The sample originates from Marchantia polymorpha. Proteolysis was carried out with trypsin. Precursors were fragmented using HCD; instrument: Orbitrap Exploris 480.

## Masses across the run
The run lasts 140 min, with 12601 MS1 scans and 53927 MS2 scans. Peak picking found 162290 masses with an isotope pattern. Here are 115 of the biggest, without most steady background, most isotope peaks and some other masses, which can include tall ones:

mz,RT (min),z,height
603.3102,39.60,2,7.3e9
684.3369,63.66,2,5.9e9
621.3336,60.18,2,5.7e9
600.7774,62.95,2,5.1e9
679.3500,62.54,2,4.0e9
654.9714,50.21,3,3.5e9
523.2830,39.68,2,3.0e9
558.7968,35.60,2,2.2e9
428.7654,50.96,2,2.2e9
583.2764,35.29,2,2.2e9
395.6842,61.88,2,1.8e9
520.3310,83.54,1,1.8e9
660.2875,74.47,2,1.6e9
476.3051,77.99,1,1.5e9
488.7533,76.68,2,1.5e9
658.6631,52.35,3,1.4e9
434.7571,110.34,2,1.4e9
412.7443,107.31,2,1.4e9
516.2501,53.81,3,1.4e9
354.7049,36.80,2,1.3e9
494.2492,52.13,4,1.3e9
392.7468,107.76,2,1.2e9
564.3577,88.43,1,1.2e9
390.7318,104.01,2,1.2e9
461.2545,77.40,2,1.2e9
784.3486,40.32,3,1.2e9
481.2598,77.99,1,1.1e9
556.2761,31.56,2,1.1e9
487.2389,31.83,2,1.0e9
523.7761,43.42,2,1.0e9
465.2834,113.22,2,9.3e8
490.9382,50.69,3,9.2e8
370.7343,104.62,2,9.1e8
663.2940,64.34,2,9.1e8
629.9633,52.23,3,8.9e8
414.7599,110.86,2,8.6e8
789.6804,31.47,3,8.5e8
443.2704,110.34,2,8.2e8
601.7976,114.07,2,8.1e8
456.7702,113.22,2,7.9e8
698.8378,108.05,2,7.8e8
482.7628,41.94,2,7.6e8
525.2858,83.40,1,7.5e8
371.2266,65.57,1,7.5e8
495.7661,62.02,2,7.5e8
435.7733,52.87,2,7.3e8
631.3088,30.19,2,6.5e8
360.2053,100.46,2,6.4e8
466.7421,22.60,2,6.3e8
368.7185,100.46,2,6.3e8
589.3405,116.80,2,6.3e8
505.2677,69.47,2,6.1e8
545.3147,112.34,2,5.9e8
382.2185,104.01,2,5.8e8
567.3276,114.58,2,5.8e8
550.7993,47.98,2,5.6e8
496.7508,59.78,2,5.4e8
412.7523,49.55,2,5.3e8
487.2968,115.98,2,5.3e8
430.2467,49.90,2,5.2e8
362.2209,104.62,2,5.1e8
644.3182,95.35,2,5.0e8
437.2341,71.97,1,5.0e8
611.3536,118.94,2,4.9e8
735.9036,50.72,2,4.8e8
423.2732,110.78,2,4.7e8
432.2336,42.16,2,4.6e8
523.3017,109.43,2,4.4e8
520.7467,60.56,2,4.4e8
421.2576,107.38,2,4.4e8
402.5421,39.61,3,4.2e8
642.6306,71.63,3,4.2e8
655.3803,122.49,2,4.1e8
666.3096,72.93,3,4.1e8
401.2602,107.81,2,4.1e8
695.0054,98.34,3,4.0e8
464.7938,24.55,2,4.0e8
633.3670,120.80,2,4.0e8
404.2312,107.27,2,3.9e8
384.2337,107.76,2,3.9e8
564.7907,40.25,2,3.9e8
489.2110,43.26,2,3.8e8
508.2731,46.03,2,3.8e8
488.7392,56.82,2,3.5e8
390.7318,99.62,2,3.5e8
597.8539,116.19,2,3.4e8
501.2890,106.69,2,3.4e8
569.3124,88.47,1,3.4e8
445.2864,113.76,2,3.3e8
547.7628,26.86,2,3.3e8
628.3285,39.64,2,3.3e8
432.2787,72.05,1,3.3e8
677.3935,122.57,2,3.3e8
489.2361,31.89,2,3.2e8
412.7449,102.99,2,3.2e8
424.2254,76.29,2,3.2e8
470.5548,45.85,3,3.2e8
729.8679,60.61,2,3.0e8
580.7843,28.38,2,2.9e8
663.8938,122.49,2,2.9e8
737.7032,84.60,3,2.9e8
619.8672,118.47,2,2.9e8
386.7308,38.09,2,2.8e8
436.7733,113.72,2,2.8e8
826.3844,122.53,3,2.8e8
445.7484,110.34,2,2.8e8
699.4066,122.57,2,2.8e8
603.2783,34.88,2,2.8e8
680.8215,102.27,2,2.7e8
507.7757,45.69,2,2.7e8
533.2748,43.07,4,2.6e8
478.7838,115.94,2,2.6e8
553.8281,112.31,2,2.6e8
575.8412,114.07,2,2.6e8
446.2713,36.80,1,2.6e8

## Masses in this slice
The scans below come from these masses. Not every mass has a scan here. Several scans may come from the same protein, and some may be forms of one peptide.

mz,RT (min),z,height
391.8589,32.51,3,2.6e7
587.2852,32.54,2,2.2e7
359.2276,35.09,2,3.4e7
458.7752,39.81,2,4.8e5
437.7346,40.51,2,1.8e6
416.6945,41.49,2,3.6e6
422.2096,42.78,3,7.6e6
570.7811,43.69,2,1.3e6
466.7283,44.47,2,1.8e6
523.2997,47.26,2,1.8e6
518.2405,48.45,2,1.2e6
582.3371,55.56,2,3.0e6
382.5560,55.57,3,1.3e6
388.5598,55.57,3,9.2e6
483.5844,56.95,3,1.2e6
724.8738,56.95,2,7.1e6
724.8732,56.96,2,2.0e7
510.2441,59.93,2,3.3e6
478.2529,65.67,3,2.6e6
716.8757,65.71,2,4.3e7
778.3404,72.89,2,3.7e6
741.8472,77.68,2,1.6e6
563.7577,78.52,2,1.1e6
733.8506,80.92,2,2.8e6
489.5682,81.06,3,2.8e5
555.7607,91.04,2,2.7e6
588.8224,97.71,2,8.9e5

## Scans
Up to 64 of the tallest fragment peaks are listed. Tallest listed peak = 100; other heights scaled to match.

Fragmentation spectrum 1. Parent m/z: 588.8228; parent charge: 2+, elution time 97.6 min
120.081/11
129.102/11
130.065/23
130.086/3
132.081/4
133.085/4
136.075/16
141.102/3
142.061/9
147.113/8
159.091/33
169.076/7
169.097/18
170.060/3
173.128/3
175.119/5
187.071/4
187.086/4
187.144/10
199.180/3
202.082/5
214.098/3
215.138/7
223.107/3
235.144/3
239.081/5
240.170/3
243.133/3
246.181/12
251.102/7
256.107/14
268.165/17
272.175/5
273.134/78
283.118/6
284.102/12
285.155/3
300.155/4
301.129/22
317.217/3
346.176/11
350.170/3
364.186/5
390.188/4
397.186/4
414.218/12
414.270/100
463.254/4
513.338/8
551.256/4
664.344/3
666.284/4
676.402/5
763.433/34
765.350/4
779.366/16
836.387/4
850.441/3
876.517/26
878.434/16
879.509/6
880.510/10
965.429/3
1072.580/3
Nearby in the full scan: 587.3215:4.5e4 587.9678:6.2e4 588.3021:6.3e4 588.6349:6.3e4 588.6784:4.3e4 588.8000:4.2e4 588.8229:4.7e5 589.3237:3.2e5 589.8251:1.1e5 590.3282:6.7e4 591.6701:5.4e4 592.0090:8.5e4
Match: NWLSYVPAVK (0.99)
Protein: Uncharacterized protein (AXG93_399s1250, A0A176WL04)
Peak annotations:
129.10 → y_1-H2O
130.09 → y_1-NH3
136.08 → Y immonium
141.10 → PA-CO internal
147.11 → y_1
159.09 → W immonium
169.10 → PA internal
223.11 → SY-CO internal
246.18 → y_2
251.10 → SY internal
268.17 → VPA internal
273.13 → a_2
283.12 → b_2-H2O
284.10 → b_2-NH3
301.13 → b_2
317.22 → y_3
346.18 → LSY-H2O internal
350.17 → SYV internal
364.19 → LSY internal
397.19 → b_3-NH3
414.22 → b_3
414.27 → y_4
463.25 → LSYV internal
513.34 → y_5
676.40 → y_6
763.43 → y_7
876.52 → y_8

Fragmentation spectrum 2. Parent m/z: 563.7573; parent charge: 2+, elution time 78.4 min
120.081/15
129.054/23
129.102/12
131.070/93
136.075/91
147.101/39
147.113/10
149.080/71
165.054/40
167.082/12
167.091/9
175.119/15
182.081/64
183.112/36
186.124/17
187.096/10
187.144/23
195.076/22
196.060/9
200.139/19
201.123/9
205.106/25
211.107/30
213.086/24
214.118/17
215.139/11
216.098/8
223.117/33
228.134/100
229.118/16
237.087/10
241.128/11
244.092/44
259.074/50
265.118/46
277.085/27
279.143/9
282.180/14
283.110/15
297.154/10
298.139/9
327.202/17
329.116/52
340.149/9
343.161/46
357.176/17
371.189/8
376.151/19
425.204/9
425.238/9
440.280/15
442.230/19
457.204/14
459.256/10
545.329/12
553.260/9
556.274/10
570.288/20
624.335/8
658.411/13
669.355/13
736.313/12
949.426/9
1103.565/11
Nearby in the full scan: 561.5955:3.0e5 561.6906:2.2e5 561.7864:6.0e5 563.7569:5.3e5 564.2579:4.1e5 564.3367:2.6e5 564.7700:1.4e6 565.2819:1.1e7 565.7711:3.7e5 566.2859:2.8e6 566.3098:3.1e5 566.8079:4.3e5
Match: INVDQVEM[+15.9949]Y (0.99)
Protein: Uncharacterized protein (AXG93_399s1250, A0A176WL04)
Peak annotations:
136.08 → Y immonium
182.08 → y_1
200.14 → a_2
211.11 → b_2-NH3
228.13 → b_2
265.12 → y_2-CH4SO
327.20 → b_3
329.12 → y_2
343.16 → VDQ internal
357.18 → QVE internal
376.15 → VEM[+15.9949] internal
425.20 → b_4-NH3
442.23 → b_4
457.20 → NVDQ internal
553.26 → b_5-NH3
570.29 → b_5
669.36 → b_6
736.31 → y_6-CH4SO
949.43 → y_8-CH4SO

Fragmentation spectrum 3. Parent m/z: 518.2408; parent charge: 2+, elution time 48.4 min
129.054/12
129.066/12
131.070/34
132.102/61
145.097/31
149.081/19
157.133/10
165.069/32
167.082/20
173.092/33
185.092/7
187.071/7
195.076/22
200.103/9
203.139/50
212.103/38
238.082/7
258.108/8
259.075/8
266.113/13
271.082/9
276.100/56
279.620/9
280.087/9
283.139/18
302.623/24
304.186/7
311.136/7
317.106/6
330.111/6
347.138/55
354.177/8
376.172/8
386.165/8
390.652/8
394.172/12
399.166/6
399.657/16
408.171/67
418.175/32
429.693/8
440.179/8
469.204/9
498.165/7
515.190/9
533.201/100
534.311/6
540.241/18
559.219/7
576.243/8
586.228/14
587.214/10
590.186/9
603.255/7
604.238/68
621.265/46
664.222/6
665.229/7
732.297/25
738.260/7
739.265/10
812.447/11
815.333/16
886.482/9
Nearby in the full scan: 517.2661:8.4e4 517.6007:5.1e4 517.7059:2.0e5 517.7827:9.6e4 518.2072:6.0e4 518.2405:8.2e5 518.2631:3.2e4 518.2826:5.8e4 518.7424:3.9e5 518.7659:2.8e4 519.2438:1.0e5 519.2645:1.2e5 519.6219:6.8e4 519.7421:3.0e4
Match: M[+15.9949]QAADAQTAL (0.99)
Protein: Uncharacterized protein (AXG93_399s1250, A0A176WL04)
Peak annotations:
132.10 → y_1
145.10 → TA-CO internal
173.09 → TA internal
187.07 → AD internal
200.10 → QA internal
203.14 → y_2
212.10 → b_2-CH4SO
258.11 → AAD internal
259.08 → b_2-NH3
276.10 → b_2
283.14 → b_3-CH4SO
304.19 → y_3
330.11 → b_3-NH3
347.14 → b_3
354.18 → b_4-CH4SO
386.17 → QAAD internal
418.18 → b_4
469.20 → b_5-CH4SO
515.19 → b_5-H2O
533.20 → b_5
540.24 → b_6-CH4SO
576.24 → a_6
586.23 → b_6-H2O
587.21 → b_6-NH3
604.24 → b_6
732.30 → b_7
815.33 → b_8-H2O

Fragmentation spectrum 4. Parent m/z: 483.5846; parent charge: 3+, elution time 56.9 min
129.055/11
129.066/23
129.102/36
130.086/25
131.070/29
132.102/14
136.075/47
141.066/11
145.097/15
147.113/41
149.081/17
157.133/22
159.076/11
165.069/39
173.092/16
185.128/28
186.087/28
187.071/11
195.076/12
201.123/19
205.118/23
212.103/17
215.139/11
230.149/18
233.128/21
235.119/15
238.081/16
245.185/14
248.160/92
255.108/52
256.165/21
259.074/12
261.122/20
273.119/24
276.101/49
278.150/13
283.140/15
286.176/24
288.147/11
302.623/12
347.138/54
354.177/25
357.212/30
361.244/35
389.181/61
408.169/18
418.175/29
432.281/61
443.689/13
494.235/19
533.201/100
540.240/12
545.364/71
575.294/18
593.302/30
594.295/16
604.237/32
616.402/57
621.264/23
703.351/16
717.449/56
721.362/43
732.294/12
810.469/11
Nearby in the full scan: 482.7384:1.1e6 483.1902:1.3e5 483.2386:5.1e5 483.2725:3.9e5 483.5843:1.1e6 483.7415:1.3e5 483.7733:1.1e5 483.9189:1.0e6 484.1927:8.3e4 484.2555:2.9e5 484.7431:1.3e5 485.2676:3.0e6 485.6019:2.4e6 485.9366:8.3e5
Compared with scan 3, this peptide measures about 413.26 Da heavier. Shared peaks include that scan's b_2, b_3, b_4, b_5, b_6 and b_7. Shifted by that mass: that scan's y_1 to 545.36 (y_5 here), y_2 to 616.40 (y_6 here), y_3 to 717.45 (y_7 here).
Match: M[+15.9949]QAADAQTALAITK (0.99)
Protein: Uncharacterized protein (AXG93_399s1250, A0A176WL04)
Peak annotations:
129.10 → y_1-H2O
130.09 → y_1-NH3
145.10 → TA-CO internal
147.11 → y_1
157.13 → AL-CO internal
159.08 → AD-CO internal
173.09 → TA internal
185.13 → AL internal
187.07 → AD internal
212.10 → b_2-CH4SO
215.14 → IT internal
230.15 → y_2-H2O
248.16 → y_2
256.17 → ALA internal
259.07 → b_2-NH3
276.10 → b_2
283.14 → b_3-CH4SO
286.18 → TAL internal
347.14 → b_3
354.18 → b_4-CH4SO
357.21 → TALA internal
361.24 → y_3
418.18 → b_4
432.28 → y_4
533.20 → b_5
540.24 → b_6-CH4SO
545.36 → y_5
604.24 → b_6
616.40 → y_6
717.45 → y_7
732.29 → b_7

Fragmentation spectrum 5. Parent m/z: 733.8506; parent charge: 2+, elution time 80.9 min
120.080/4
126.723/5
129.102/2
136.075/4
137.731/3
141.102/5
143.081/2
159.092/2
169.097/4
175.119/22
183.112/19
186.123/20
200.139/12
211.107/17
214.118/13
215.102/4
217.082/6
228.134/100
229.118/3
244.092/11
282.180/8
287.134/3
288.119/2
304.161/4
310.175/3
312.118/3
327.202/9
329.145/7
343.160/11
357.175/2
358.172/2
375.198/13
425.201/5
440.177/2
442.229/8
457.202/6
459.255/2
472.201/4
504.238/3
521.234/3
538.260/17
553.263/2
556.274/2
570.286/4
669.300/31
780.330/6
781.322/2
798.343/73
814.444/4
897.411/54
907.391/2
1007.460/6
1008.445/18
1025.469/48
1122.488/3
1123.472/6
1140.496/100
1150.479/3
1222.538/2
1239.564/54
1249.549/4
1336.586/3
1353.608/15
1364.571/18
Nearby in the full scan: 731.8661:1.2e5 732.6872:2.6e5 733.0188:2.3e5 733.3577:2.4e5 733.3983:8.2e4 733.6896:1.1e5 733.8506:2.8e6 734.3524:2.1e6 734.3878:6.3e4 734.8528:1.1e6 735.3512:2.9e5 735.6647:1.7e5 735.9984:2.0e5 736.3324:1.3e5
Relative to scan 2, the neutral mass is about 340.19 Da heavier. Recurring here: that scan's b_2, b_3, b_4 and b_5. Shifted by that mass: that scan's y_2 to 669.30 (y_5 here).
Match: INVDQVEMYAER (0.99)
Protein: Uncharacterized protein (AXG93_399s1250, A0A176WL04)
Peak annotations:
136.08 → Y immonium
175.12 → y_1
186.12 → NV-CO internal
200.14 → a_2
211.11 → b_2-NH3
214.12 → NV internal
215.10 → VD internal
228.13 → b_2
229.12 → VE internal
244.09 → DQ internal
287.13 → y_2-NH3
304.16 → y_2
310.18 → b_3-NH3
327.20 → b_3
329.15 → NVD internal
343.16 → VDQ internal
357.18 → QVE internal
358.17 → y_3-NH3
375.20 → y_3
425.20 → b_4-NH3
442.23 → b_4
457.20 → NVDQ internal
472.20 → DQVE internal
504.24 → y_8-H2O++
521.23 → y_4-NH3
538.26 → y_4
553.26 → b_5-NH3
570.29 → b_5
669.30 → y_5
780.33 → y_6-H2O
781.32 → y_6-NH3
798.34 → y_6
897.41 → y_7
1007.46 → y_8-H2O
1008.45 → y_8-NH3
1025.47 → y_8
1122.49 → y_9-H2O
1123.47 → y_9-NH3
1140.50 → y_9
1222.54 → y_10-NH3
1239.56 → y_10
1336.59 → y_11-NH3
1353.61 → y_11

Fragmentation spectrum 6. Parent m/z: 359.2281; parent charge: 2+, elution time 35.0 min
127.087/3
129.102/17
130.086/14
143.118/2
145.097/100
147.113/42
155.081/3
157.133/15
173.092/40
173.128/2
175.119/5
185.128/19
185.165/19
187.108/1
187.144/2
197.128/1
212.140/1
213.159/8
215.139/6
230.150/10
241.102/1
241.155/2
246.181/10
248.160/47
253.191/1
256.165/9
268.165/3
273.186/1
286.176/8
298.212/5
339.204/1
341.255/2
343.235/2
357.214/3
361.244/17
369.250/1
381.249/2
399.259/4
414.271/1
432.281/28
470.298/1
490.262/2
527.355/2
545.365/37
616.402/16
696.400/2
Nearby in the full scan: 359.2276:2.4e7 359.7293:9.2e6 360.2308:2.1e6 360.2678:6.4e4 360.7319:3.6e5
Compared with scan 4, the neutral mass is about 731.29 Da lighter. The peaks in common include that scan's y_1, y_2, y_3, y_4, y_5 and y_6.
Match: TALAITK (0.99)
Protein: Uncharacterized protein (AXG93_399s1250, A0A176WL04)
Peak annotations:
129.10 → y_1-H2O
130.09 → y_1-NH3
145.10 → a_2
147.11 → y_1
155.08 → b_2-H2O
157.13 → AL-CO internal
173.09 → b_2
185.13 → AL internal
187.14 → IT-CO internal
197.13 → IT-H2O internal
215.14 → IT internal
230.15 → y_2-H2O
248.16 → y_2
256.17 → ALA internal
268.17 → b_3-H2O
273.19 → y_5++
286.18 → b_3
298.21 → LAI internal
339.20 → b_4-H2O
343.24 → y_3-H2O
357.21 → b_4
361.24 → y_3
369.25 → ALAI internal
399.26 → LAIT internal
414.27 → y_4-H2O
432.28 → y_4
470.30 → b_5
527.36 → y_5-H2O
545.37 → y_5
616.40 → y_6

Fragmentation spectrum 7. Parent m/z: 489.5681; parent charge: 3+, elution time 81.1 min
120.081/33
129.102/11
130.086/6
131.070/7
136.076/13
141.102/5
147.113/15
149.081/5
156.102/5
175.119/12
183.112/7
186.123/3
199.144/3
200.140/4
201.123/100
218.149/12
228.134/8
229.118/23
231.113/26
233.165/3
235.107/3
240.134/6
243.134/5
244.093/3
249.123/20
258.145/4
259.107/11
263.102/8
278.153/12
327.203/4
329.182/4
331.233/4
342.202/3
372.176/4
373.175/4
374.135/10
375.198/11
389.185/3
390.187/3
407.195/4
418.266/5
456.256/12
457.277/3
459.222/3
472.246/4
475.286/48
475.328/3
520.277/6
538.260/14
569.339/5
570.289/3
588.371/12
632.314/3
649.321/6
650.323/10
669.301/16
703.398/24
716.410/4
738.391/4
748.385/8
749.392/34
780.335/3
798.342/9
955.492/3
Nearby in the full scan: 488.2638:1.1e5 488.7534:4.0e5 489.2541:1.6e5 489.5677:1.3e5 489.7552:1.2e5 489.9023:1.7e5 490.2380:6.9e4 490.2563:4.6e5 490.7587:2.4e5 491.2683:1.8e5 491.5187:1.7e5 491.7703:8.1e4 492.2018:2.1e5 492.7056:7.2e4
Same neutral mass as scan 5, at another charge and at about the same time. Shared peaks include that scan's b_2, b_3, b_5, y_1, y_3, y_4, y_5 and y_6.
Match: INVDQVEMYAER (0.90)
Protein: Uncharacterized protein (AXG93_399s1250, A0A176WL04)
Peak annotations:
136.08 → Y immonium
175.12 → y_1
200.14 → a_2
228.13 → b_2
327.20 → b_3
375.20 → y_3
538.26 → y_4
570.29 → b_5
669.30 → y_5
780.34 → y_6-H2O
798.34 → y_6

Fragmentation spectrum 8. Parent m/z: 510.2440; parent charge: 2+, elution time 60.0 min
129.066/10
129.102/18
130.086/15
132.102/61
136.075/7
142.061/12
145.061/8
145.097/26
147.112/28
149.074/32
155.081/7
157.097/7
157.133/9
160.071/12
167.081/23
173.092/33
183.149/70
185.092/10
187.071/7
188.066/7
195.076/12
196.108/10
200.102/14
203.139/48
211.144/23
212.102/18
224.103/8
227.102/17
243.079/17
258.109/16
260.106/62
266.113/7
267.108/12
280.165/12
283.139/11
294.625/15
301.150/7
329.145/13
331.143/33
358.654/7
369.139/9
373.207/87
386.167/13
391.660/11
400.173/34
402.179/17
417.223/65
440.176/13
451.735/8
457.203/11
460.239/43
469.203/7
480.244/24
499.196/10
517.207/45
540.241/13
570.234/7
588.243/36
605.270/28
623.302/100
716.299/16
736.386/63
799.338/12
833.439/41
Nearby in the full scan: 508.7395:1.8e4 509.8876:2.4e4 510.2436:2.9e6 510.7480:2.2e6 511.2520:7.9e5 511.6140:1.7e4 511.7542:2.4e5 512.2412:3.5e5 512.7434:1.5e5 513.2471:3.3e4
Compared with scan 3, this peptide measures about 15.99 Da lighter. Shared peaks include that scan's y_1 and y_2. Shifted by that mass: scan 3's b_2 to 260.11, b_3 to 331.14, b_4 to 402.18, b_5 to 517.21, b_6 to 588.24.
Match: MQAADAQTAL (0.99)
Protein: Uncharacterized protein (AXG93_399s1250, A0A176WL04)
Peak annotations:
132.10 → y_1
203.14 → y_2
243.08 → b_2-NH3
258.11 → AAD internal
260.11 → b_2
283.14 → AQT-H2O internal
301.15 → AQT internal
329.15 → AADA internal
331.14 → b_3
386.17 → QAAD internal
402.18 → b_4
499.20 → b_5-H2O
517.21 → b_5
570.23 → b_6-H2O
588.24 → b_6
716.30 → b_7
799.34 → b_8-H2O

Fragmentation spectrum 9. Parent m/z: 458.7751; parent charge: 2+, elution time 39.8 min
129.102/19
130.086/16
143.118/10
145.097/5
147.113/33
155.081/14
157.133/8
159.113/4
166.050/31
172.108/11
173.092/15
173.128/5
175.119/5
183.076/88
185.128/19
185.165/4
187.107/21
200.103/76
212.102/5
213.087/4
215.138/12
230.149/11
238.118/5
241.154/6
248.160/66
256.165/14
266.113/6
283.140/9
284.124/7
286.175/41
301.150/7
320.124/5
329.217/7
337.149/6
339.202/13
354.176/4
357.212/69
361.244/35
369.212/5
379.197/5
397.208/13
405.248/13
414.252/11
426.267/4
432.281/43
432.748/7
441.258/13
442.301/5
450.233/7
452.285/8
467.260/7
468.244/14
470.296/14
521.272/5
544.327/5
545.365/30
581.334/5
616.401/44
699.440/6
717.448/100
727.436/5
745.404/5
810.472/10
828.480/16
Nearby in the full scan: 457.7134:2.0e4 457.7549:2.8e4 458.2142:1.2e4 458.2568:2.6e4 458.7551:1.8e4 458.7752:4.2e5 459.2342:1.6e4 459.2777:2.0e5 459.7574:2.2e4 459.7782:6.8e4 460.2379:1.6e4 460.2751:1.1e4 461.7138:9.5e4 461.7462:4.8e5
Compared with scan 6, this peptide measures about 199.09 Da heavier. The peaks in common include scan 6's y_1, y_2, y_3, y_4, y_5 and y_6.
Match: AQTALAITK (0.99)
Protein: Uncharacterized protein (AXG93_399s1250, A0A176WL04)
Peak annotations:
129.10 → y_1-H2O
130.09 → y_1-NH3
145.10 → TA-CO internal
147.11 → y_1
155.08 → TA-H2O internal
157.13 → AL-CO internal
172.11 → a_2
173.09 → TA internal
183.08 → b_2-NH3
185.13 → AL internal
200.10 → b_2
215.14 → IT internal
230.15 → y_2-H2O
248.16 → y_2
256.17 → ALA internal
283.14 → b_3-H2O
284.12 → b_3-NH3
286.18 → TAL internal
301.15 → b_3
354.18 → b_4-H2O
357.21 → TALA internal
361.24 → y_3
414.25 → y_8-H2O++
432.28 → y_4
467.26 → b_5-H2O
468.24 → b_5-NH3
545.37 → y_5
616.40 → y_6
699.44 → y_7-H2O
717.45 → y_7
828.48 → y_8-NH3

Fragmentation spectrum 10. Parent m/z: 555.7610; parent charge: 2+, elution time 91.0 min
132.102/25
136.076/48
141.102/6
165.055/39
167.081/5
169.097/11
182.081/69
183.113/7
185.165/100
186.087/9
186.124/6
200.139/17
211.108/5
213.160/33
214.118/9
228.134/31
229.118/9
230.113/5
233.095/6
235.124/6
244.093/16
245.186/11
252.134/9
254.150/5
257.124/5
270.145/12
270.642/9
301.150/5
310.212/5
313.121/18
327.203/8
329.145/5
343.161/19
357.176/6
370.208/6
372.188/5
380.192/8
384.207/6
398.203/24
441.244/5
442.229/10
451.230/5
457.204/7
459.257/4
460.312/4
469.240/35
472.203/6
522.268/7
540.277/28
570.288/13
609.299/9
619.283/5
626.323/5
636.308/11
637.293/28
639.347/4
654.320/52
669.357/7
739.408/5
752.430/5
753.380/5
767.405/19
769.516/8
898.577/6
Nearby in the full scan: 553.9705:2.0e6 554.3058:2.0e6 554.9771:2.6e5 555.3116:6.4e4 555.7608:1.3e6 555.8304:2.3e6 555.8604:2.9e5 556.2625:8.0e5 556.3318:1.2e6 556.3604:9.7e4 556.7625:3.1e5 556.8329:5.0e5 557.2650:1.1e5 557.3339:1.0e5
Against scan 2, the neutral mass is about 15.99 Da lighter. Recurring here: that scan's b_2, b_3, b_4, b_5, b_6 and y_1. Shifted by that mass: scan 2's y_2 to 313.12.
Match: INVDQVEMY (0.99)
Protein: Uncharacterized protein (AXG93_399s1250, A0A176WL04)
Peak annotations:
136.08 → Y immonium
182.08 → y_1
200.14 → a_2
211.11 → b_2-NH3
228.13 → b_2
313.12 → y_2
327.20 → b_3
329.15 → NVD internal
343.16 → VDQ internal
357.18 → QVE internal
442.23 → b_4
457.20 → NVDQ internal
472.20 → DQVE internal
570.29 → b_5
669.36 → b_6

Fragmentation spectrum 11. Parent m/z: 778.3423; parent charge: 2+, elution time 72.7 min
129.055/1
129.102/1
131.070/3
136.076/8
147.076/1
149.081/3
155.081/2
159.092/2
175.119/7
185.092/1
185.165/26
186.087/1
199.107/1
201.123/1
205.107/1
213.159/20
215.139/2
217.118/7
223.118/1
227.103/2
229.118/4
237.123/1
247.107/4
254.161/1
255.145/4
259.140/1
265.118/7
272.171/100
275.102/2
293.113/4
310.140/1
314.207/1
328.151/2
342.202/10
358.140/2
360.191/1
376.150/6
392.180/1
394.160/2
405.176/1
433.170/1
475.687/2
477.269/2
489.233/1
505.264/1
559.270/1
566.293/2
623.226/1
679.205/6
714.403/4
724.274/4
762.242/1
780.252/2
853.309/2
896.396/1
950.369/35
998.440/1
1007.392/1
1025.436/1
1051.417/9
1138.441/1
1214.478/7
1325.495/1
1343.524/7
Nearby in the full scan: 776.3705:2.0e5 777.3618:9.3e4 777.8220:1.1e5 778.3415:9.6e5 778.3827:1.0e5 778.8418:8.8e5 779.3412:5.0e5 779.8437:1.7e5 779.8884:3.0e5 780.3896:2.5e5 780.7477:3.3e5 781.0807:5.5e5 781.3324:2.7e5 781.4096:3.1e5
Match: LVEYTPETSC[+45.9877]DPR (0.99)
Protein: Uncharacterized protein (AXG93_399s1250, A0A176WL04)
Peak annotations:
136.08 → Y immonium
175.12 → y_1
185.17 → a_2
199.11 → TP internal
201.12 → VE-CO internal
213.16 → b_2
227.10 → PE internal
229.12 → VE internal
237.12 → YT-CO internal
247.11 → YT-H2O internal
254.16 → y_2-H2O
255.15 → y_2-NH3
265.12 → YT internal
272.17 → y_2
275.10 → EY-H2O internal
293.11 → EY internal
310.14 → TPE-H2O internal
314.21 → a_3
328.15 → TPE internal
342.20 → b_3
376.15 → EYT-H2O internal
392.18 → VEY internal
394.16 → EYT internal
475.69 → y_8++
477.27 → a_4
505.26 → b_4
623.23 → y_5
679.21 → PETSC[+45.9877]D internal
724.27 → y_6
853.31 → y_7
950.37 → y_8
1051.42 → y_9
1214.48 → y_10
1343.52 → y_11

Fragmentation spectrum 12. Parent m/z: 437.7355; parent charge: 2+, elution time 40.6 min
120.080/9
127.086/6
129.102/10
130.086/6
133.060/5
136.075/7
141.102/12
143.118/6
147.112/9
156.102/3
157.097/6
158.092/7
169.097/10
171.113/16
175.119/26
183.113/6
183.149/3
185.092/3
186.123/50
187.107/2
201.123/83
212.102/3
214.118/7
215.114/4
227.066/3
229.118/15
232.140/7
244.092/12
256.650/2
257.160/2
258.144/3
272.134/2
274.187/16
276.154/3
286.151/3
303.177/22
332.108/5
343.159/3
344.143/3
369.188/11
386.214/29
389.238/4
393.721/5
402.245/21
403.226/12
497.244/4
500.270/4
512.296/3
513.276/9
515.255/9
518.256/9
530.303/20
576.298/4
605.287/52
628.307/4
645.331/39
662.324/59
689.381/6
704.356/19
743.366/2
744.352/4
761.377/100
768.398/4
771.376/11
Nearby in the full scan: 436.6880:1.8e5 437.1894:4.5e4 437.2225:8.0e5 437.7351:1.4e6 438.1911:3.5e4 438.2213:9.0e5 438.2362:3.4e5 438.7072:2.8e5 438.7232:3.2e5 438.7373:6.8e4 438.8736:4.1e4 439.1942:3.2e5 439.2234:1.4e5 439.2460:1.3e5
Match: IGVSDEVR (0.99)
Protein: Uncharacterized protein (AXG93_399s1250, A0A176WL04)
Peak annotations:
143.12 → a_2
158.09 → y_1-NH3
171.11 → b_2
175.12 → y_1
257.16 → y_2-NH3
274.19 → y_2
332.11 → SDE internal
344.14 → DEV internal
403.23 → y_3
518.26 → y_4
605.29 → y_5
704.36 → y_6
743.37 → y_7-H2O
744.35 → y_7-NH3
761.38 → y_7

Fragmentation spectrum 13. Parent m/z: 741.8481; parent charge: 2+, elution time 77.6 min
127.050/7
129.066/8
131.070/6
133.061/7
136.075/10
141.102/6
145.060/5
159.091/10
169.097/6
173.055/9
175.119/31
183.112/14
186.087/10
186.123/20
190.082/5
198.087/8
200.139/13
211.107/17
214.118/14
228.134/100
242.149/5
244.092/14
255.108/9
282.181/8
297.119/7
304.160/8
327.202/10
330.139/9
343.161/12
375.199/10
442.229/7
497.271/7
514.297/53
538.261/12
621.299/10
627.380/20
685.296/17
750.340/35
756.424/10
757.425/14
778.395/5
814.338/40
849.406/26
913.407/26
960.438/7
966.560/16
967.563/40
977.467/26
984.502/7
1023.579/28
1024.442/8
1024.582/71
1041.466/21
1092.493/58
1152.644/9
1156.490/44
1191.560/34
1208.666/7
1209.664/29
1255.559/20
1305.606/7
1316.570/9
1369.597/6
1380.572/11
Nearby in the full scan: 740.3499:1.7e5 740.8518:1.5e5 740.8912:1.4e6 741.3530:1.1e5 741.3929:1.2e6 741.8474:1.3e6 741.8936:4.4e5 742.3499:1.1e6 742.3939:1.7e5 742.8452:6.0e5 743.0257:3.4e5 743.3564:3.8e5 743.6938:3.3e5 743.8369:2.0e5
Against scan 5, the neutral mass is about 16.00 Da heavier. Recurring here: that scan's b_2, b_3, b_4, y_1, y_2, y_3 and y_4. Shifted by that mass: scan 5's y_5 to 685.30, y_6 to 814.34, y_7 to 913.41, y_8 to 1041.47, y_9 to 1156.49.
Match: INVDQVEM[+15.9949]YAER (0.99)
Protein: Uncharacterized protein (AXG93_399s1250, A0A176WL04)
Peak annotations:
136.08 → Y immonium
175.12 → y_1
200.14 → a_2
211.11 → b_2-NH3
228.13 → b_2
304.16 → y_2
327.20 → b_3
343.16 → VDQ internal
375.20 → y_3
442.23 → b_4
538.26 → y_4
621.30 → y_5-CH4SO
685.30 → y_5
750.34 → y_6-CH4SO
814.34 → y_6
849.41 → y_7-CH4SO
913.41 → y_7
977.47 → y_8-CH4SO
1024.44 → y_8-NH3
1041.47 → y_8
1092.49 → y_9-CH4SO
1156.49 → y_9
1191.56 → y_10-CH4SO
1255.56 → y_10
1305.61 → y_11-CH4SO
1369.60 → y_11

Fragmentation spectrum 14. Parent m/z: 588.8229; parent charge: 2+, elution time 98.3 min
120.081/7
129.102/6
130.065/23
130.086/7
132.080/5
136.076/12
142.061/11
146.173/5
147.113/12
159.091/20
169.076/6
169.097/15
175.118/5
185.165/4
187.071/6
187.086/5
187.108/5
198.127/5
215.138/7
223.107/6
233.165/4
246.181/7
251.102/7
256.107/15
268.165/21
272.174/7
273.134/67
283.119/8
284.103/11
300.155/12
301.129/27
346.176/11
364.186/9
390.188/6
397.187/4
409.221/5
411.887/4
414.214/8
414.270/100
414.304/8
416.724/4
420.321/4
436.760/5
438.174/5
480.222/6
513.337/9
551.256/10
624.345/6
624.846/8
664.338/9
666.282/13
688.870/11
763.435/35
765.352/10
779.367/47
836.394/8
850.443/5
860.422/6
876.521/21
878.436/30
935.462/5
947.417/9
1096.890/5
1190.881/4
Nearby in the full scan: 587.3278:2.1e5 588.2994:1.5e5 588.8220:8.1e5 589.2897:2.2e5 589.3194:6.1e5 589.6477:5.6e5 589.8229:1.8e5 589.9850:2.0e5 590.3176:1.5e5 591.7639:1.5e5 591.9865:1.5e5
The same precursor as scan 1. The peaks in common include scan 1's b_2, b_3, y_1, y_2, y_4, y_5, y_7 and y_8.
Match: NWLSYVPAVK (0.99)
Protein: Uncharacterized protein (AXG93_399s1250, A0A176WL04)
Peak annotations:
129.10 → y_1-H2O
130.09 → y_1-NH3
136.08 → Y immonium
147.11 → y_1
159.09 → W immonium
169.10 → PA internal
223.11 → SY-CO internal
246.18 → y_2
251.10 → SY internal
268.17 → VPA internal
273.13 → a_2
283.12 → b_2-H2O
284.10 → b_2-NH3
301.13 → b_2
346.18 → LSY-H2O internal
364.19 → LSY internal
397.19 → b_3-NH3
414.21 → b_3
414.27 → y_4
513.34 → y_5
763.44 → y_7
860.42 → b_7
876.52 → y_8

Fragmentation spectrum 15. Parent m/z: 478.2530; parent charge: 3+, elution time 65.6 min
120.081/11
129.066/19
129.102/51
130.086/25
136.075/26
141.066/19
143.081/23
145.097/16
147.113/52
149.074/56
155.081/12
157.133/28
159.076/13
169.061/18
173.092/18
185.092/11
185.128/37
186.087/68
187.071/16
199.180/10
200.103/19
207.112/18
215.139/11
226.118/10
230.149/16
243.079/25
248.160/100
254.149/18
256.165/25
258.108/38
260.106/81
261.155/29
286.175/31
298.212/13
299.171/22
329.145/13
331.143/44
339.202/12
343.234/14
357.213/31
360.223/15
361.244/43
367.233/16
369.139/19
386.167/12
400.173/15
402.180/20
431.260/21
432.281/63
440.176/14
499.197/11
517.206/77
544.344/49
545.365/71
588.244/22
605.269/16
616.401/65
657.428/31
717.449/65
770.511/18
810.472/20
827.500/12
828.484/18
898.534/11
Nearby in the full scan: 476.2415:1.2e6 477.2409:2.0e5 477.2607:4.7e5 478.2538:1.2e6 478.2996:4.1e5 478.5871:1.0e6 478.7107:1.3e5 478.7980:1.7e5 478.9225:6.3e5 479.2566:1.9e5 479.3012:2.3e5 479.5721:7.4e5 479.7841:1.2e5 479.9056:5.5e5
Against scan 4, the neutral mass is about 15.99 Da lighter. Shared peaks include that scan's y_1, y_2, y_3, y_4, y_5, y_6 and y_7. Shifted by that mass: scan 4's b_2 to 260.11, b_3 to 331.14, b_4 to 402.18, b_5 to 517.21, b_6 to 588.24.
Match: MQAADAQTALAITK (0.99)
Protein: Uncharacterized protein (AXG93_399s1250, A0A176WL04)
Peak annotations:
129.10 → y_1-H2O
130.09 → y_1-NH3
143.08 → AA internal
145.10 → TA-CO internal
147.11 → y_1
155.08 → TA-H2O internal
157.13 → AL-CO internal
159.08 → AD-CO internal
173.09 → TA internal
185.13 → AL internal
187.07 → AD internal
200.10 → QA internal
215.14 → IT internal
230.15 → y_2-H2O
243.08 → b_2-NH3
248.16 → y_2
256.17 → ALA internal
258.11 → AAD internal
260.11 → b_2
286.18 → TAL internal
298.21 → LAI internal
329.15 → AADA internal
331.14 → b_3
343.23 → y_3-H2O
357.21 → TALA internal
361.24 → y_3
386.17 → QAAD internal
402.18 → b_4
432.28 → y_4
499.20 → b_5-H2O
517.21 → b_5
545.37 → y_5
588.24 → b_6
616.40 → y_6
717.45 → y_7
827.50 → y_8-H2O
828.48 → y_8-NH3
898.53 → y_9-H2O

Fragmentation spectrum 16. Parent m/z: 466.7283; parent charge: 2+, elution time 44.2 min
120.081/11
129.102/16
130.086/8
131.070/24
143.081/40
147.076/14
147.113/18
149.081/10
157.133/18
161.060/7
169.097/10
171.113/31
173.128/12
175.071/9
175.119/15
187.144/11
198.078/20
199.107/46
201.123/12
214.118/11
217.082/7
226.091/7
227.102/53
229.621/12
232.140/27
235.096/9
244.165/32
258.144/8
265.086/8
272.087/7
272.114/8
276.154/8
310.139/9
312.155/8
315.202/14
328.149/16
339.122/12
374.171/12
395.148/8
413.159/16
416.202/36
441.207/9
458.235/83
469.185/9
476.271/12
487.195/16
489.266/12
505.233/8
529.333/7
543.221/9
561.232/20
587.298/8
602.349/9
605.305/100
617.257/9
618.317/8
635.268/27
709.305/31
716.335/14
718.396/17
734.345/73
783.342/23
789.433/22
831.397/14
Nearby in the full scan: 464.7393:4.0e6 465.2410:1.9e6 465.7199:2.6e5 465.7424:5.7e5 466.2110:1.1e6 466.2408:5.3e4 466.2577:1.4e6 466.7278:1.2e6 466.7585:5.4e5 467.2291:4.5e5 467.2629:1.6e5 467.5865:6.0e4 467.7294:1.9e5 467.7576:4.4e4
Match: TPEFPEGR (0.99)
Protein: Uncharacterized protein (AXG93_399s1250, A0A176WL04)
Peak annotations:
120.08 → F immonium
171.11 → a_2
175.12 → y_1
199.11 → b_2
227.10 → PE internal
229.62 → y_4++
232.14 → y_2
310.14 → b_3-H2O
328.15 → b_3
374.17 → PEF internal
416.20 → y_7++
441.21 → y_4-NH3
458.24 → y_4
587.30 → y_5-H2O
605.31 → y_5
716.34 → y_6-H2O
734.35 → y_6
831.40 → y_7

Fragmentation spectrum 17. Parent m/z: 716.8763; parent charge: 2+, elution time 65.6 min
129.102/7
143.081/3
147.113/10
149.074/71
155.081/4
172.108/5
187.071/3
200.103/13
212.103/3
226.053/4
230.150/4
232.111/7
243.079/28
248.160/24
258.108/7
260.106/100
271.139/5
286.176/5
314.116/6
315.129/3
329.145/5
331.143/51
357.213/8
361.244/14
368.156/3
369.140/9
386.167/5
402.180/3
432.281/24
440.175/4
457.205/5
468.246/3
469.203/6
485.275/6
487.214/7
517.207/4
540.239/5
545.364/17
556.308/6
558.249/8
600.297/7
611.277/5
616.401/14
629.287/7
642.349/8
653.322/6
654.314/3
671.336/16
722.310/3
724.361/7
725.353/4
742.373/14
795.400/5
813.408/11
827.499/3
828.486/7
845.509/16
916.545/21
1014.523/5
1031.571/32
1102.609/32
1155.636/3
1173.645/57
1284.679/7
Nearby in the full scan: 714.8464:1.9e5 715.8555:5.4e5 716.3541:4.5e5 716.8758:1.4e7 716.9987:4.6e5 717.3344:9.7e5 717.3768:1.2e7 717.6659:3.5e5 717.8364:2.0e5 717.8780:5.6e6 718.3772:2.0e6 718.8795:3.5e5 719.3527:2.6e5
Same neutral mass as scan 15, in a different charge state and at about the same time. Shared peaks include that scan's b_4, b_5, y_1, y_2, y_3, y_4, y_5 and y_6.
Match: MQAADAQTALAITK (0.99)
Protein: Uncharacterized protein (AXG93_399s1250, A0A176WL04)
Peak annotations:
129.10 → y_1-H2O
143.08 → AA internal
147.11 → y_1
172.11 → QA-CO internal
187.07 → AD internal
200.10 → QA internal
230.15 → y_2-H2O
232.11 → a_2
243.08 → b_2-NH3
248.16 → y_2
258.11 → AAD internal
260.11 → b_2
271.14 → QAA internal
286.18 → TAL internal
314.12 → b_3-NH3
315.13 → DAQ internal
329.15 → AADA internal
331.14 → b_3
357.21 → TALA internal
361.24 → y_3
386.17 → QAAD internal
402.18 → b_4
432.28 → y_4
517.21 → b_5
545.36 → y_5
616.40 → y_6
642.35 → y_13-H2O++
827.50 → y_8-H2O
828.49 → y_8-NH3
845.51 → y_8
916.55 → y_9
1031.57 → y_10
1102.61 → y_11
1155.64 → y_12-H2O
1173.65 → y_12
1284.68 → y_13-NH3

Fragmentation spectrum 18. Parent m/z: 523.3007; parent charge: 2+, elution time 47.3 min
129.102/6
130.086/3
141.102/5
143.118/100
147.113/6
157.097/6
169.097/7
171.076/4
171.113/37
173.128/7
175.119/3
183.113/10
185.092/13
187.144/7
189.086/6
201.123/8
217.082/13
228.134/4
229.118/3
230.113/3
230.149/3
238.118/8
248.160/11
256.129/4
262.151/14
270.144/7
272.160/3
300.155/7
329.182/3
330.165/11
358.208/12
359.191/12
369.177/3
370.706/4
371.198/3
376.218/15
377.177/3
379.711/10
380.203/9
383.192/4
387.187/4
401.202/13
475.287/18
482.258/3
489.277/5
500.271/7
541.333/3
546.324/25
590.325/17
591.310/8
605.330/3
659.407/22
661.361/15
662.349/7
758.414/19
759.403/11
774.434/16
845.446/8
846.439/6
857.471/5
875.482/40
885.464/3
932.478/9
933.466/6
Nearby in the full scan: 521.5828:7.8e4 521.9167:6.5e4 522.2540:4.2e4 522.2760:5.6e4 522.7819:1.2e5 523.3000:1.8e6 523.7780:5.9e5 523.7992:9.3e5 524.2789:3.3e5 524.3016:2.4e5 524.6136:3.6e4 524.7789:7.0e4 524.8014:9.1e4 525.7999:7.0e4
Match: AVTDLAVQTK (0.90)
Protein: Uncharacterized protein (AXG93_399s1250, A0A176WL04)
Peak annotations:
129.10 → y_1-H2O
130.09 → y_1-NH3
143.12 → a_2
147.11 → y_1
171.11 → b_2
173.13 → VT-CO internal
183.11 → VT-H2O internal
189.09 → TD-CO internal
201.12 → VT internal
217.08 → TD internal
228.13 → VQ internal
229.12 → DL internal
230.11 → QT internal
230.15 → y_2-H2O
248.16 → y_2
272.16 → b_3
300.16 → DLA internal
329.18 → VQT internal
330.17 → TDL internal
358.21 → y_3-H2O
359.19 → y_3-NH3
369.18 → b_4-H2O
376.22 → y_3
387.19 → b_4
401.20 → TDLA internal
475.29 → y_4
482.26 → b_5-H2O
500.27 → b_5
546.32 → y_5
659.41 → y_6
774.43 → y_7
857.47 → y_8-H2O
875.48 → y_8

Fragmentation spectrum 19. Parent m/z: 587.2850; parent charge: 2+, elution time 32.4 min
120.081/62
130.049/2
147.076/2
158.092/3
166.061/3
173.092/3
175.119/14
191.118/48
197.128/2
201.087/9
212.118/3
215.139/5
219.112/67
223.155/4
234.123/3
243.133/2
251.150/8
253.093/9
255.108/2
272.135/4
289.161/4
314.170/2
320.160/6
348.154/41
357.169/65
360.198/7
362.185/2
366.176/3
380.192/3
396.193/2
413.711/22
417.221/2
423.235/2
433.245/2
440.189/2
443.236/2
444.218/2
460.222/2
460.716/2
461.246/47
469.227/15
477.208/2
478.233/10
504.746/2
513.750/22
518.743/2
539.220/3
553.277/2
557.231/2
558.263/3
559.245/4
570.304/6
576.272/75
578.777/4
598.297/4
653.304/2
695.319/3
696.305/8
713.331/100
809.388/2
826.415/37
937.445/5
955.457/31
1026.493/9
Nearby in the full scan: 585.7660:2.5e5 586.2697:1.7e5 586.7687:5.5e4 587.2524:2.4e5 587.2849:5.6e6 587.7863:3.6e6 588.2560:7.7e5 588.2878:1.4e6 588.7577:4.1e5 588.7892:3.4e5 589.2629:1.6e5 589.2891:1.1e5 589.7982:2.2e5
Match: FAELHDTANR (0.99)
Protein: Uncharacterized protein (AXG93_399s1250, A0A176WL04)
Peak annotations:
120.08 → F immonium
158.09 → y_1-NH3
173.09 → TA internal
175.12 → y_1
191.12 → a_2
201.09 → AE internal
215.14 → EL-CO internal
219.11 → b_2
223.16 → LH-CO internal
243.13 → EL internal
251.15 → LH internal
253.09 → HD internal
272.14 → y_2-NH3
289.16 → y_2
314.17 → AEL internal
320.16 → a_3
348.15 → b_3
357.17 → b_6++
360.20 → y_3
366.18 → LHD internal
380.19 → ELH internal
413.71 → y_7++
443.24 → y_4-H2O
444.22 → y_4-NH3
469.23 → y_8-H2O++
478.23 → y_8++
504.75 → y_9-H2O++
513.75 → y_9++
558.26 → y_5-H2O
559.25 → y_5-NH3
570.30 → a_5
576.27 → y_5
578.78 → precursor-NH3++
598.30 → b_5
695.32 → b_6-H2O
696.31 → y_6-NH3
713.33 → b_6
809.39 → y_7-NH3
826.42 → y_7
937.45 → y_8-H2O
955.46 → y_8
1026.49 → y_9

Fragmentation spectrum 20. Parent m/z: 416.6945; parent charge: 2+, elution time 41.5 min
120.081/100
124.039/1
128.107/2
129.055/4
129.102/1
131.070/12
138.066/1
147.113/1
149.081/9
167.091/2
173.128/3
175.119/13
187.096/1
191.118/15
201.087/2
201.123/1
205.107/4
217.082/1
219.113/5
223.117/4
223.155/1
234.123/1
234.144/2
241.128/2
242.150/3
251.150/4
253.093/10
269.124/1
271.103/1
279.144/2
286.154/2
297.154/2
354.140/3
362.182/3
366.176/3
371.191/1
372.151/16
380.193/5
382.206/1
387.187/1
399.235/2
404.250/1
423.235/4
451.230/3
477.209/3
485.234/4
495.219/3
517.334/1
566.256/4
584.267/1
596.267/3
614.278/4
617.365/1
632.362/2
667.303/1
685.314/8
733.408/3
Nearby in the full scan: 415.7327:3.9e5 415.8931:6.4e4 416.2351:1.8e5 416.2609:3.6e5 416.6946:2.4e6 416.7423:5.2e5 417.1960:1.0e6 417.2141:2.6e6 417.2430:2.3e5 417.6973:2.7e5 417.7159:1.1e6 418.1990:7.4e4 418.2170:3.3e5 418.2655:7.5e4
Compared with scan 19, this peptide measures about 341.18 Da lighter. Recurring here: that scan's b_2. Shifted by that mass: scan 19's y_7 to 485.23 (y_4 here), y_8 to 614.28 (y_5 here), y_9 to 685.31 (y_6 here).
Match: FAELHDT (0.95)
Protein: Uncharacterized protein (AXG93_399s1250, A0A176WL04)
Peak annotations:
120.08 → F immonium
191.12 → a_2
201.09 → AE internal
217.08 → y_2-H2O
219.11 → b_2
223.16 → LH-CO internal
251.15 → LH internal
253.09 → HD internal
354.14 → y_3-H2O
362.18 → ELH-H2O internal
366.18 → LHD internal
372.15 → y_3
380.19 → ELH internal
451.23 → AELH internal
485.23 → y_4
495.22 → ELHD internal
596.27 → y_5-H2O
614.28 → y_5
667.30 → y_6-H2O
685.31 → y_6

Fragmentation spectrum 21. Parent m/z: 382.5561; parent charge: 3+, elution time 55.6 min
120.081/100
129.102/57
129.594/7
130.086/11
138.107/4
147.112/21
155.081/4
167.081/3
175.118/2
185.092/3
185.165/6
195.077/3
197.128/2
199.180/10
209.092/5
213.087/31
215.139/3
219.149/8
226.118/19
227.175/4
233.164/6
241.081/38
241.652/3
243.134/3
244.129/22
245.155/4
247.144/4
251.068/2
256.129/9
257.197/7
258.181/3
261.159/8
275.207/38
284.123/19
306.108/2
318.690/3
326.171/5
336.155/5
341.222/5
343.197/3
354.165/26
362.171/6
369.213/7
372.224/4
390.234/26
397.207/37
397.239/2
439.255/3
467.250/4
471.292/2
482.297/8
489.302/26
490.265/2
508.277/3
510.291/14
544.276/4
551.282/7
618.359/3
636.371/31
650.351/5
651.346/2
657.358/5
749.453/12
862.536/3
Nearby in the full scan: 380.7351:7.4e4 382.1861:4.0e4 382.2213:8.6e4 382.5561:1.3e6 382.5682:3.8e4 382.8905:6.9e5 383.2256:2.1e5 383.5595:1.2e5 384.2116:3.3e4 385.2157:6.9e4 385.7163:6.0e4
Match: AT[-18.0106]ELIFVDKK (0.70); or ATE[-18.0106]LIFVDKK (0.15)
Protein: Uncharacterized protein (AXG93_399s1250, A0A176WL04)
Peak annotations for the leading candidate:
120.08 → F immonium
129.10 → y_1-H2O
129.59 → y_2-NH3++
130.09 → y_1-NH3
138.11 → y_2++
147.11 → y_1
155.08 → b_2
185.09 → T[-18.0106]E-CO internal
195.08 → T[-18.0106]E-H2O internal
199.18 → LI-CO internal
213.09 → T[-18.0106]E internal
215.14 → EL-CO internal
219.15 → FV-CO internal
227.18 → LI internal
233.16 → IF-CO internal
243.13 → EL internal
244.13 → DK internal
245.16 → y_4++
247.14 → FV internal
256.13 → a_3
257.20 → y_2-H2O
258.18 → y_2-NH3
261.16 → IF internal
275.21 → y_2
284.12 → b_3
318.69 → y_5++
326.17 → T[-18.0106]EL internal
343.20 → VDK internal
362.17 → FVD internal
369.21 → a_4
372.22 → y_3-H2O
390.23 → y_3
397.21 → b_4
439.26 → T[-18.0106]ELI internal
471.29 → y_4-H2O
482.30 → a_5
489.30 → y_4
490.27 → FVDK internal
510.29 → b_5
618.36 → y_5-H2O
636.37 → y_5
657.36 → b_6
749.45 → y_6
862.54 → y_7

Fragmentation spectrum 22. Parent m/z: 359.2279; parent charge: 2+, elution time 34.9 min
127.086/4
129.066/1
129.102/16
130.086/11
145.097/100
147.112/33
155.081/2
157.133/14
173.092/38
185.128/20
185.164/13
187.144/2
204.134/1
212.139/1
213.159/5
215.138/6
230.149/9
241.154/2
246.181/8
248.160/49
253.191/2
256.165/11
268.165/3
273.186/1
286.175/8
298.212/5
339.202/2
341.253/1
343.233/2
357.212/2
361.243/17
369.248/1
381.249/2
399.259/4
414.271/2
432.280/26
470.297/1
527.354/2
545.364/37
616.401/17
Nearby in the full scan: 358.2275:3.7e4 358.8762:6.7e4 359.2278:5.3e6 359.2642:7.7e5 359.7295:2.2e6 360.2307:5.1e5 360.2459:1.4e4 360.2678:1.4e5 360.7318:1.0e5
The same precursor as scan 6 and at about the same time. Recurring here: scan 6's b_5, y_1, y_2, y_3, y_4, y_5, y_5++ and y_6.
Match: TALAITK (0.99)
Protein: Uncharacterized protein (AXG93_399s1250, A0A176WL04)
Peak annotations:
129.10 → y_1-H2O
130.09 → y_1-NH3
145.10 → a_2
147.11 → y_1
155.08 → b_2-H2O
157.13 → AL-CO internal
173.09 → b_2
185.13 → AL internal
187.14 → IT-CO internal
215.14 → IT internal
230.15 → y_2-H2O
248.16 → y_2
256.17 → ALA internal
268.17 → b_3-H2O
273.19 → y_5++
286.18 → b_3
298.21 → LAI internal
339.20 → b_4-H2O
343.23 → y_3-H2O
357.21 → b_4
361.24 → y_3
369.25 → ALAI internal
399.26 → LAIT internal
414.27 → y_4-H2O
432.28 → y_4
470.30 → b_5
527.35 → y_5-H2O
545.36 → y_5
616.40 → y_6

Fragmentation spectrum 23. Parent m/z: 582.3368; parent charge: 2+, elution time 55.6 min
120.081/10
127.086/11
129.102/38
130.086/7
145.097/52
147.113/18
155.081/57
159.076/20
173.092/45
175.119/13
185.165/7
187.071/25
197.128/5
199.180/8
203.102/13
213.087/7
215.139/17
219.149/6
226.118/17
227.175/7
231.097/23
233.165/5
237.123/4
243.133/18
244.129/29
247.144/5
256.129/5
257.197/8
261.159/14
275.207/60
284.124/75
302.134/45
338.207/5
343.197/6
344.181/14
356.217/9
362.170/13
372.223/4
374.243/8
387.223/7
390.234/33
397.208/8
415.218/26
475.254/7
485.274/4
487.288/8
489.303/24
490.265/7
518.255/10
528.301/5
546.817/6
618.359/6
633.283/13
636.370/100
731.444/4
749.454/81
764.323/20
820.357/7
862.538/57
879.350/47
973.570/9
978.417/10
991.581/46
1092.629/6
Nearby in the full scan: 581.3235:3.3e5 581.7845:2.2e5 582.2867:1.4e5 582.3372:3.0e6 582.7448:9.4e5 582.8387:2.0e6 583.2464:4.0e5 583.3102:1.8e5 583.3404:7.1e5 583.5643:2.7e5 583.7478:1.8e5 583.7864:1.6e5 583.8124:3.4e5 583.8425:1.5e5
Match: ATELIFVDKK (0.99)
Protein: Uncharacterized protein (AXG93_399s1250, A0A176WL04)
Peak annotations:
120.08 → F immonium
129.10 → y_1-H2O
130.09 → y_1-NH3
145.10 → a_2
147.11 → y_1
155.08 → b_2-H2O
173.09 → b_2
199.18 → LI-CO internal
203.10 → TE-CO internal
213.09 → TE-H2O internal
215.14 → EL-CO internal
219.15 → FV-CO internal
227.18 → LI internal
231.10 → TE internal
233.17 → IF-CO internal
243.13 → EL internal
244.13 → DK internal
247.14 → FV internal
257.20 → y_2-H2O
261.16 → IF internal
275.21 → y_2
284.12 → b_3-H2O
302.13 → b_3
338.21 → ELI-H2O internal
343.20 → VDK internal
344.18 → TEL internal
356.22 → ELI internal
362.17 → FVD internal
372.22 → y_3-H2O
374.24 → LIF internal
387.22 → a_4
390.23 → y_3
397.21 → b_4-H2O
415.22 → b_4
475.25 → IFVD internal
487.29 → y_8-H2O++
489.30 → y_4
490.27 → FVDK internal
528.30 → b_5
546.82 → y_9++
618.36 → y_5-H2O
636.37 → y_5
731.44 → y_6-H2O
749.45 → y_6
862.54 → y_7
973.57 → y_8-H2O
991.58 → y_8
1092.63 → y_9
Another precursor seems to contribute: DAVDMDEVDR, 2+, precursor 582.74. Ions: y_1 175.12, b_2 187.07, y_4 518.26, y_5 633.28, y_6 764.32, y_7 879.35, y_8 978.42

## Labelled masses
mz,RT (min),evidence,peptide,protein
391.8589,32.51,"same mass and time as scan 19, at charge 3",FAELHDTANR,Uncharacterized protein (A0A176WL04)
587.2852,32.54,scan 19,FAELHDTANR,Uncharacterized protein (A0A176WL04)
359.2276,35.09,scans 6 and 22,TALAITK,Uncharacterized protein (A0A176WL04)
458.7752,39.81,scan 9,AQTALAITK,Uncharacterized protein (A0A176WL04)
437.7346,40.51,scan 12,IGVSDEVR,Uncharacterized protein (A0A176WL04)
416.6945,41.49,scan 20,FAELHDT,Uncharacterized protein (A0A176WL04)
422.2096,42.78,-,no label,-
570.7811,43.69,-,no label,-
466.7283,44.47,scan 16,TPEFPEGR,Uncharacterized protein (A0A176WL04)
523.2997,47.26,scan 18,AVTDLAVQTK,Uncharacterized protein (A0A176WL04)
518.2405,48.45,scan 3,M[+15.9949]QAADAQTAL,Uncharacterized protein (A0A176WL04)
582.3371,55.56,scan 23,ATELIFVDKK,Uncharacterized protein (A0A176WL04)
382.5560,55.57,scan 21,AT[-18.0106]ELIFVDKK (site uncertain),Uncharacterized protein (A0A176WL04)
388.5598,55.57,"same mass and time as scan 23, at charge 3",ATELIFVDKK,Uncharacterized protein (A0A176WL04)
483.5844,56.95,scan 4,M[+15.9949]QAADAQTALAITK,Uncharacterized protein (A0A176WL04)
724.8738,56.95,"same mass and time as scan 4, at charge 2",M[+15.9949]QAADAQTALAITK,Uncharacterized protein (A0A176WL04)
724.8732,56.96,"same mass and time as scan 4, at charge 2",M[+15.9949]QAADAQTALAITK,Uncharacterized protein (A0A176WL04)
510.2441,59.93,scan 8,MQAADAQTAL,Uncharacterized protein (A0A176WL04)
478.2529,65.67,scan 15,MQAADAQTALAITK,Uncharacterized protein (A0A176WL04)
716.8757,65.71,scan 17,MQAADAQTALAITK,Uncharacterized protein (A0A176WL04)
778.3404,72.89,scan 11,LVEYTPETSC[+45.9877]DPR,Uncharacterized protein (A0A176WL04)
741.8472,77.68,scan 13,INVDQVEM[+15.9949]YAER,Uncharacterized protein (A0A176WL04)
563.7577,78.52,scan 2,INVDQVEM[+15.9949]Y,Uncharacterized protein (A0A176WL04)
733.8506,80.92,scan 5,INVDQVEMYAER,Uncharacterized protein (A0A176WL04)
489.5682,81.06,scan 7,INVDQVEMYAER,Uncharacterized protein (A0A176WL04)
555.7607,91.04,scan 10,INVDQVEMY,Uncharacterized protein (A0A176WL04)
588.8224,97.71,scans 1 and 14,NWLSYVPAVK,Uncharacterized protein (A0A176WL04)

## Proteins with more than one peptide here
- Scans 1, 2, 3, 4, 5, 6, 7, 8, 9, 10, 11, 12, 13, 14, 15, 16, 17, 18, 19, 20, 21, 22 and 23: 14 peptides of Uncharacterized protein (AXG93_399s1250, A0A176WL04). These scans cover residues 1529-1538, 1568-1575, 1601-1610, 1624-1631, 1796-1805, 1821-1833, 1995-2006, 2046-2059 and 2079-2088 of its 2243 residues.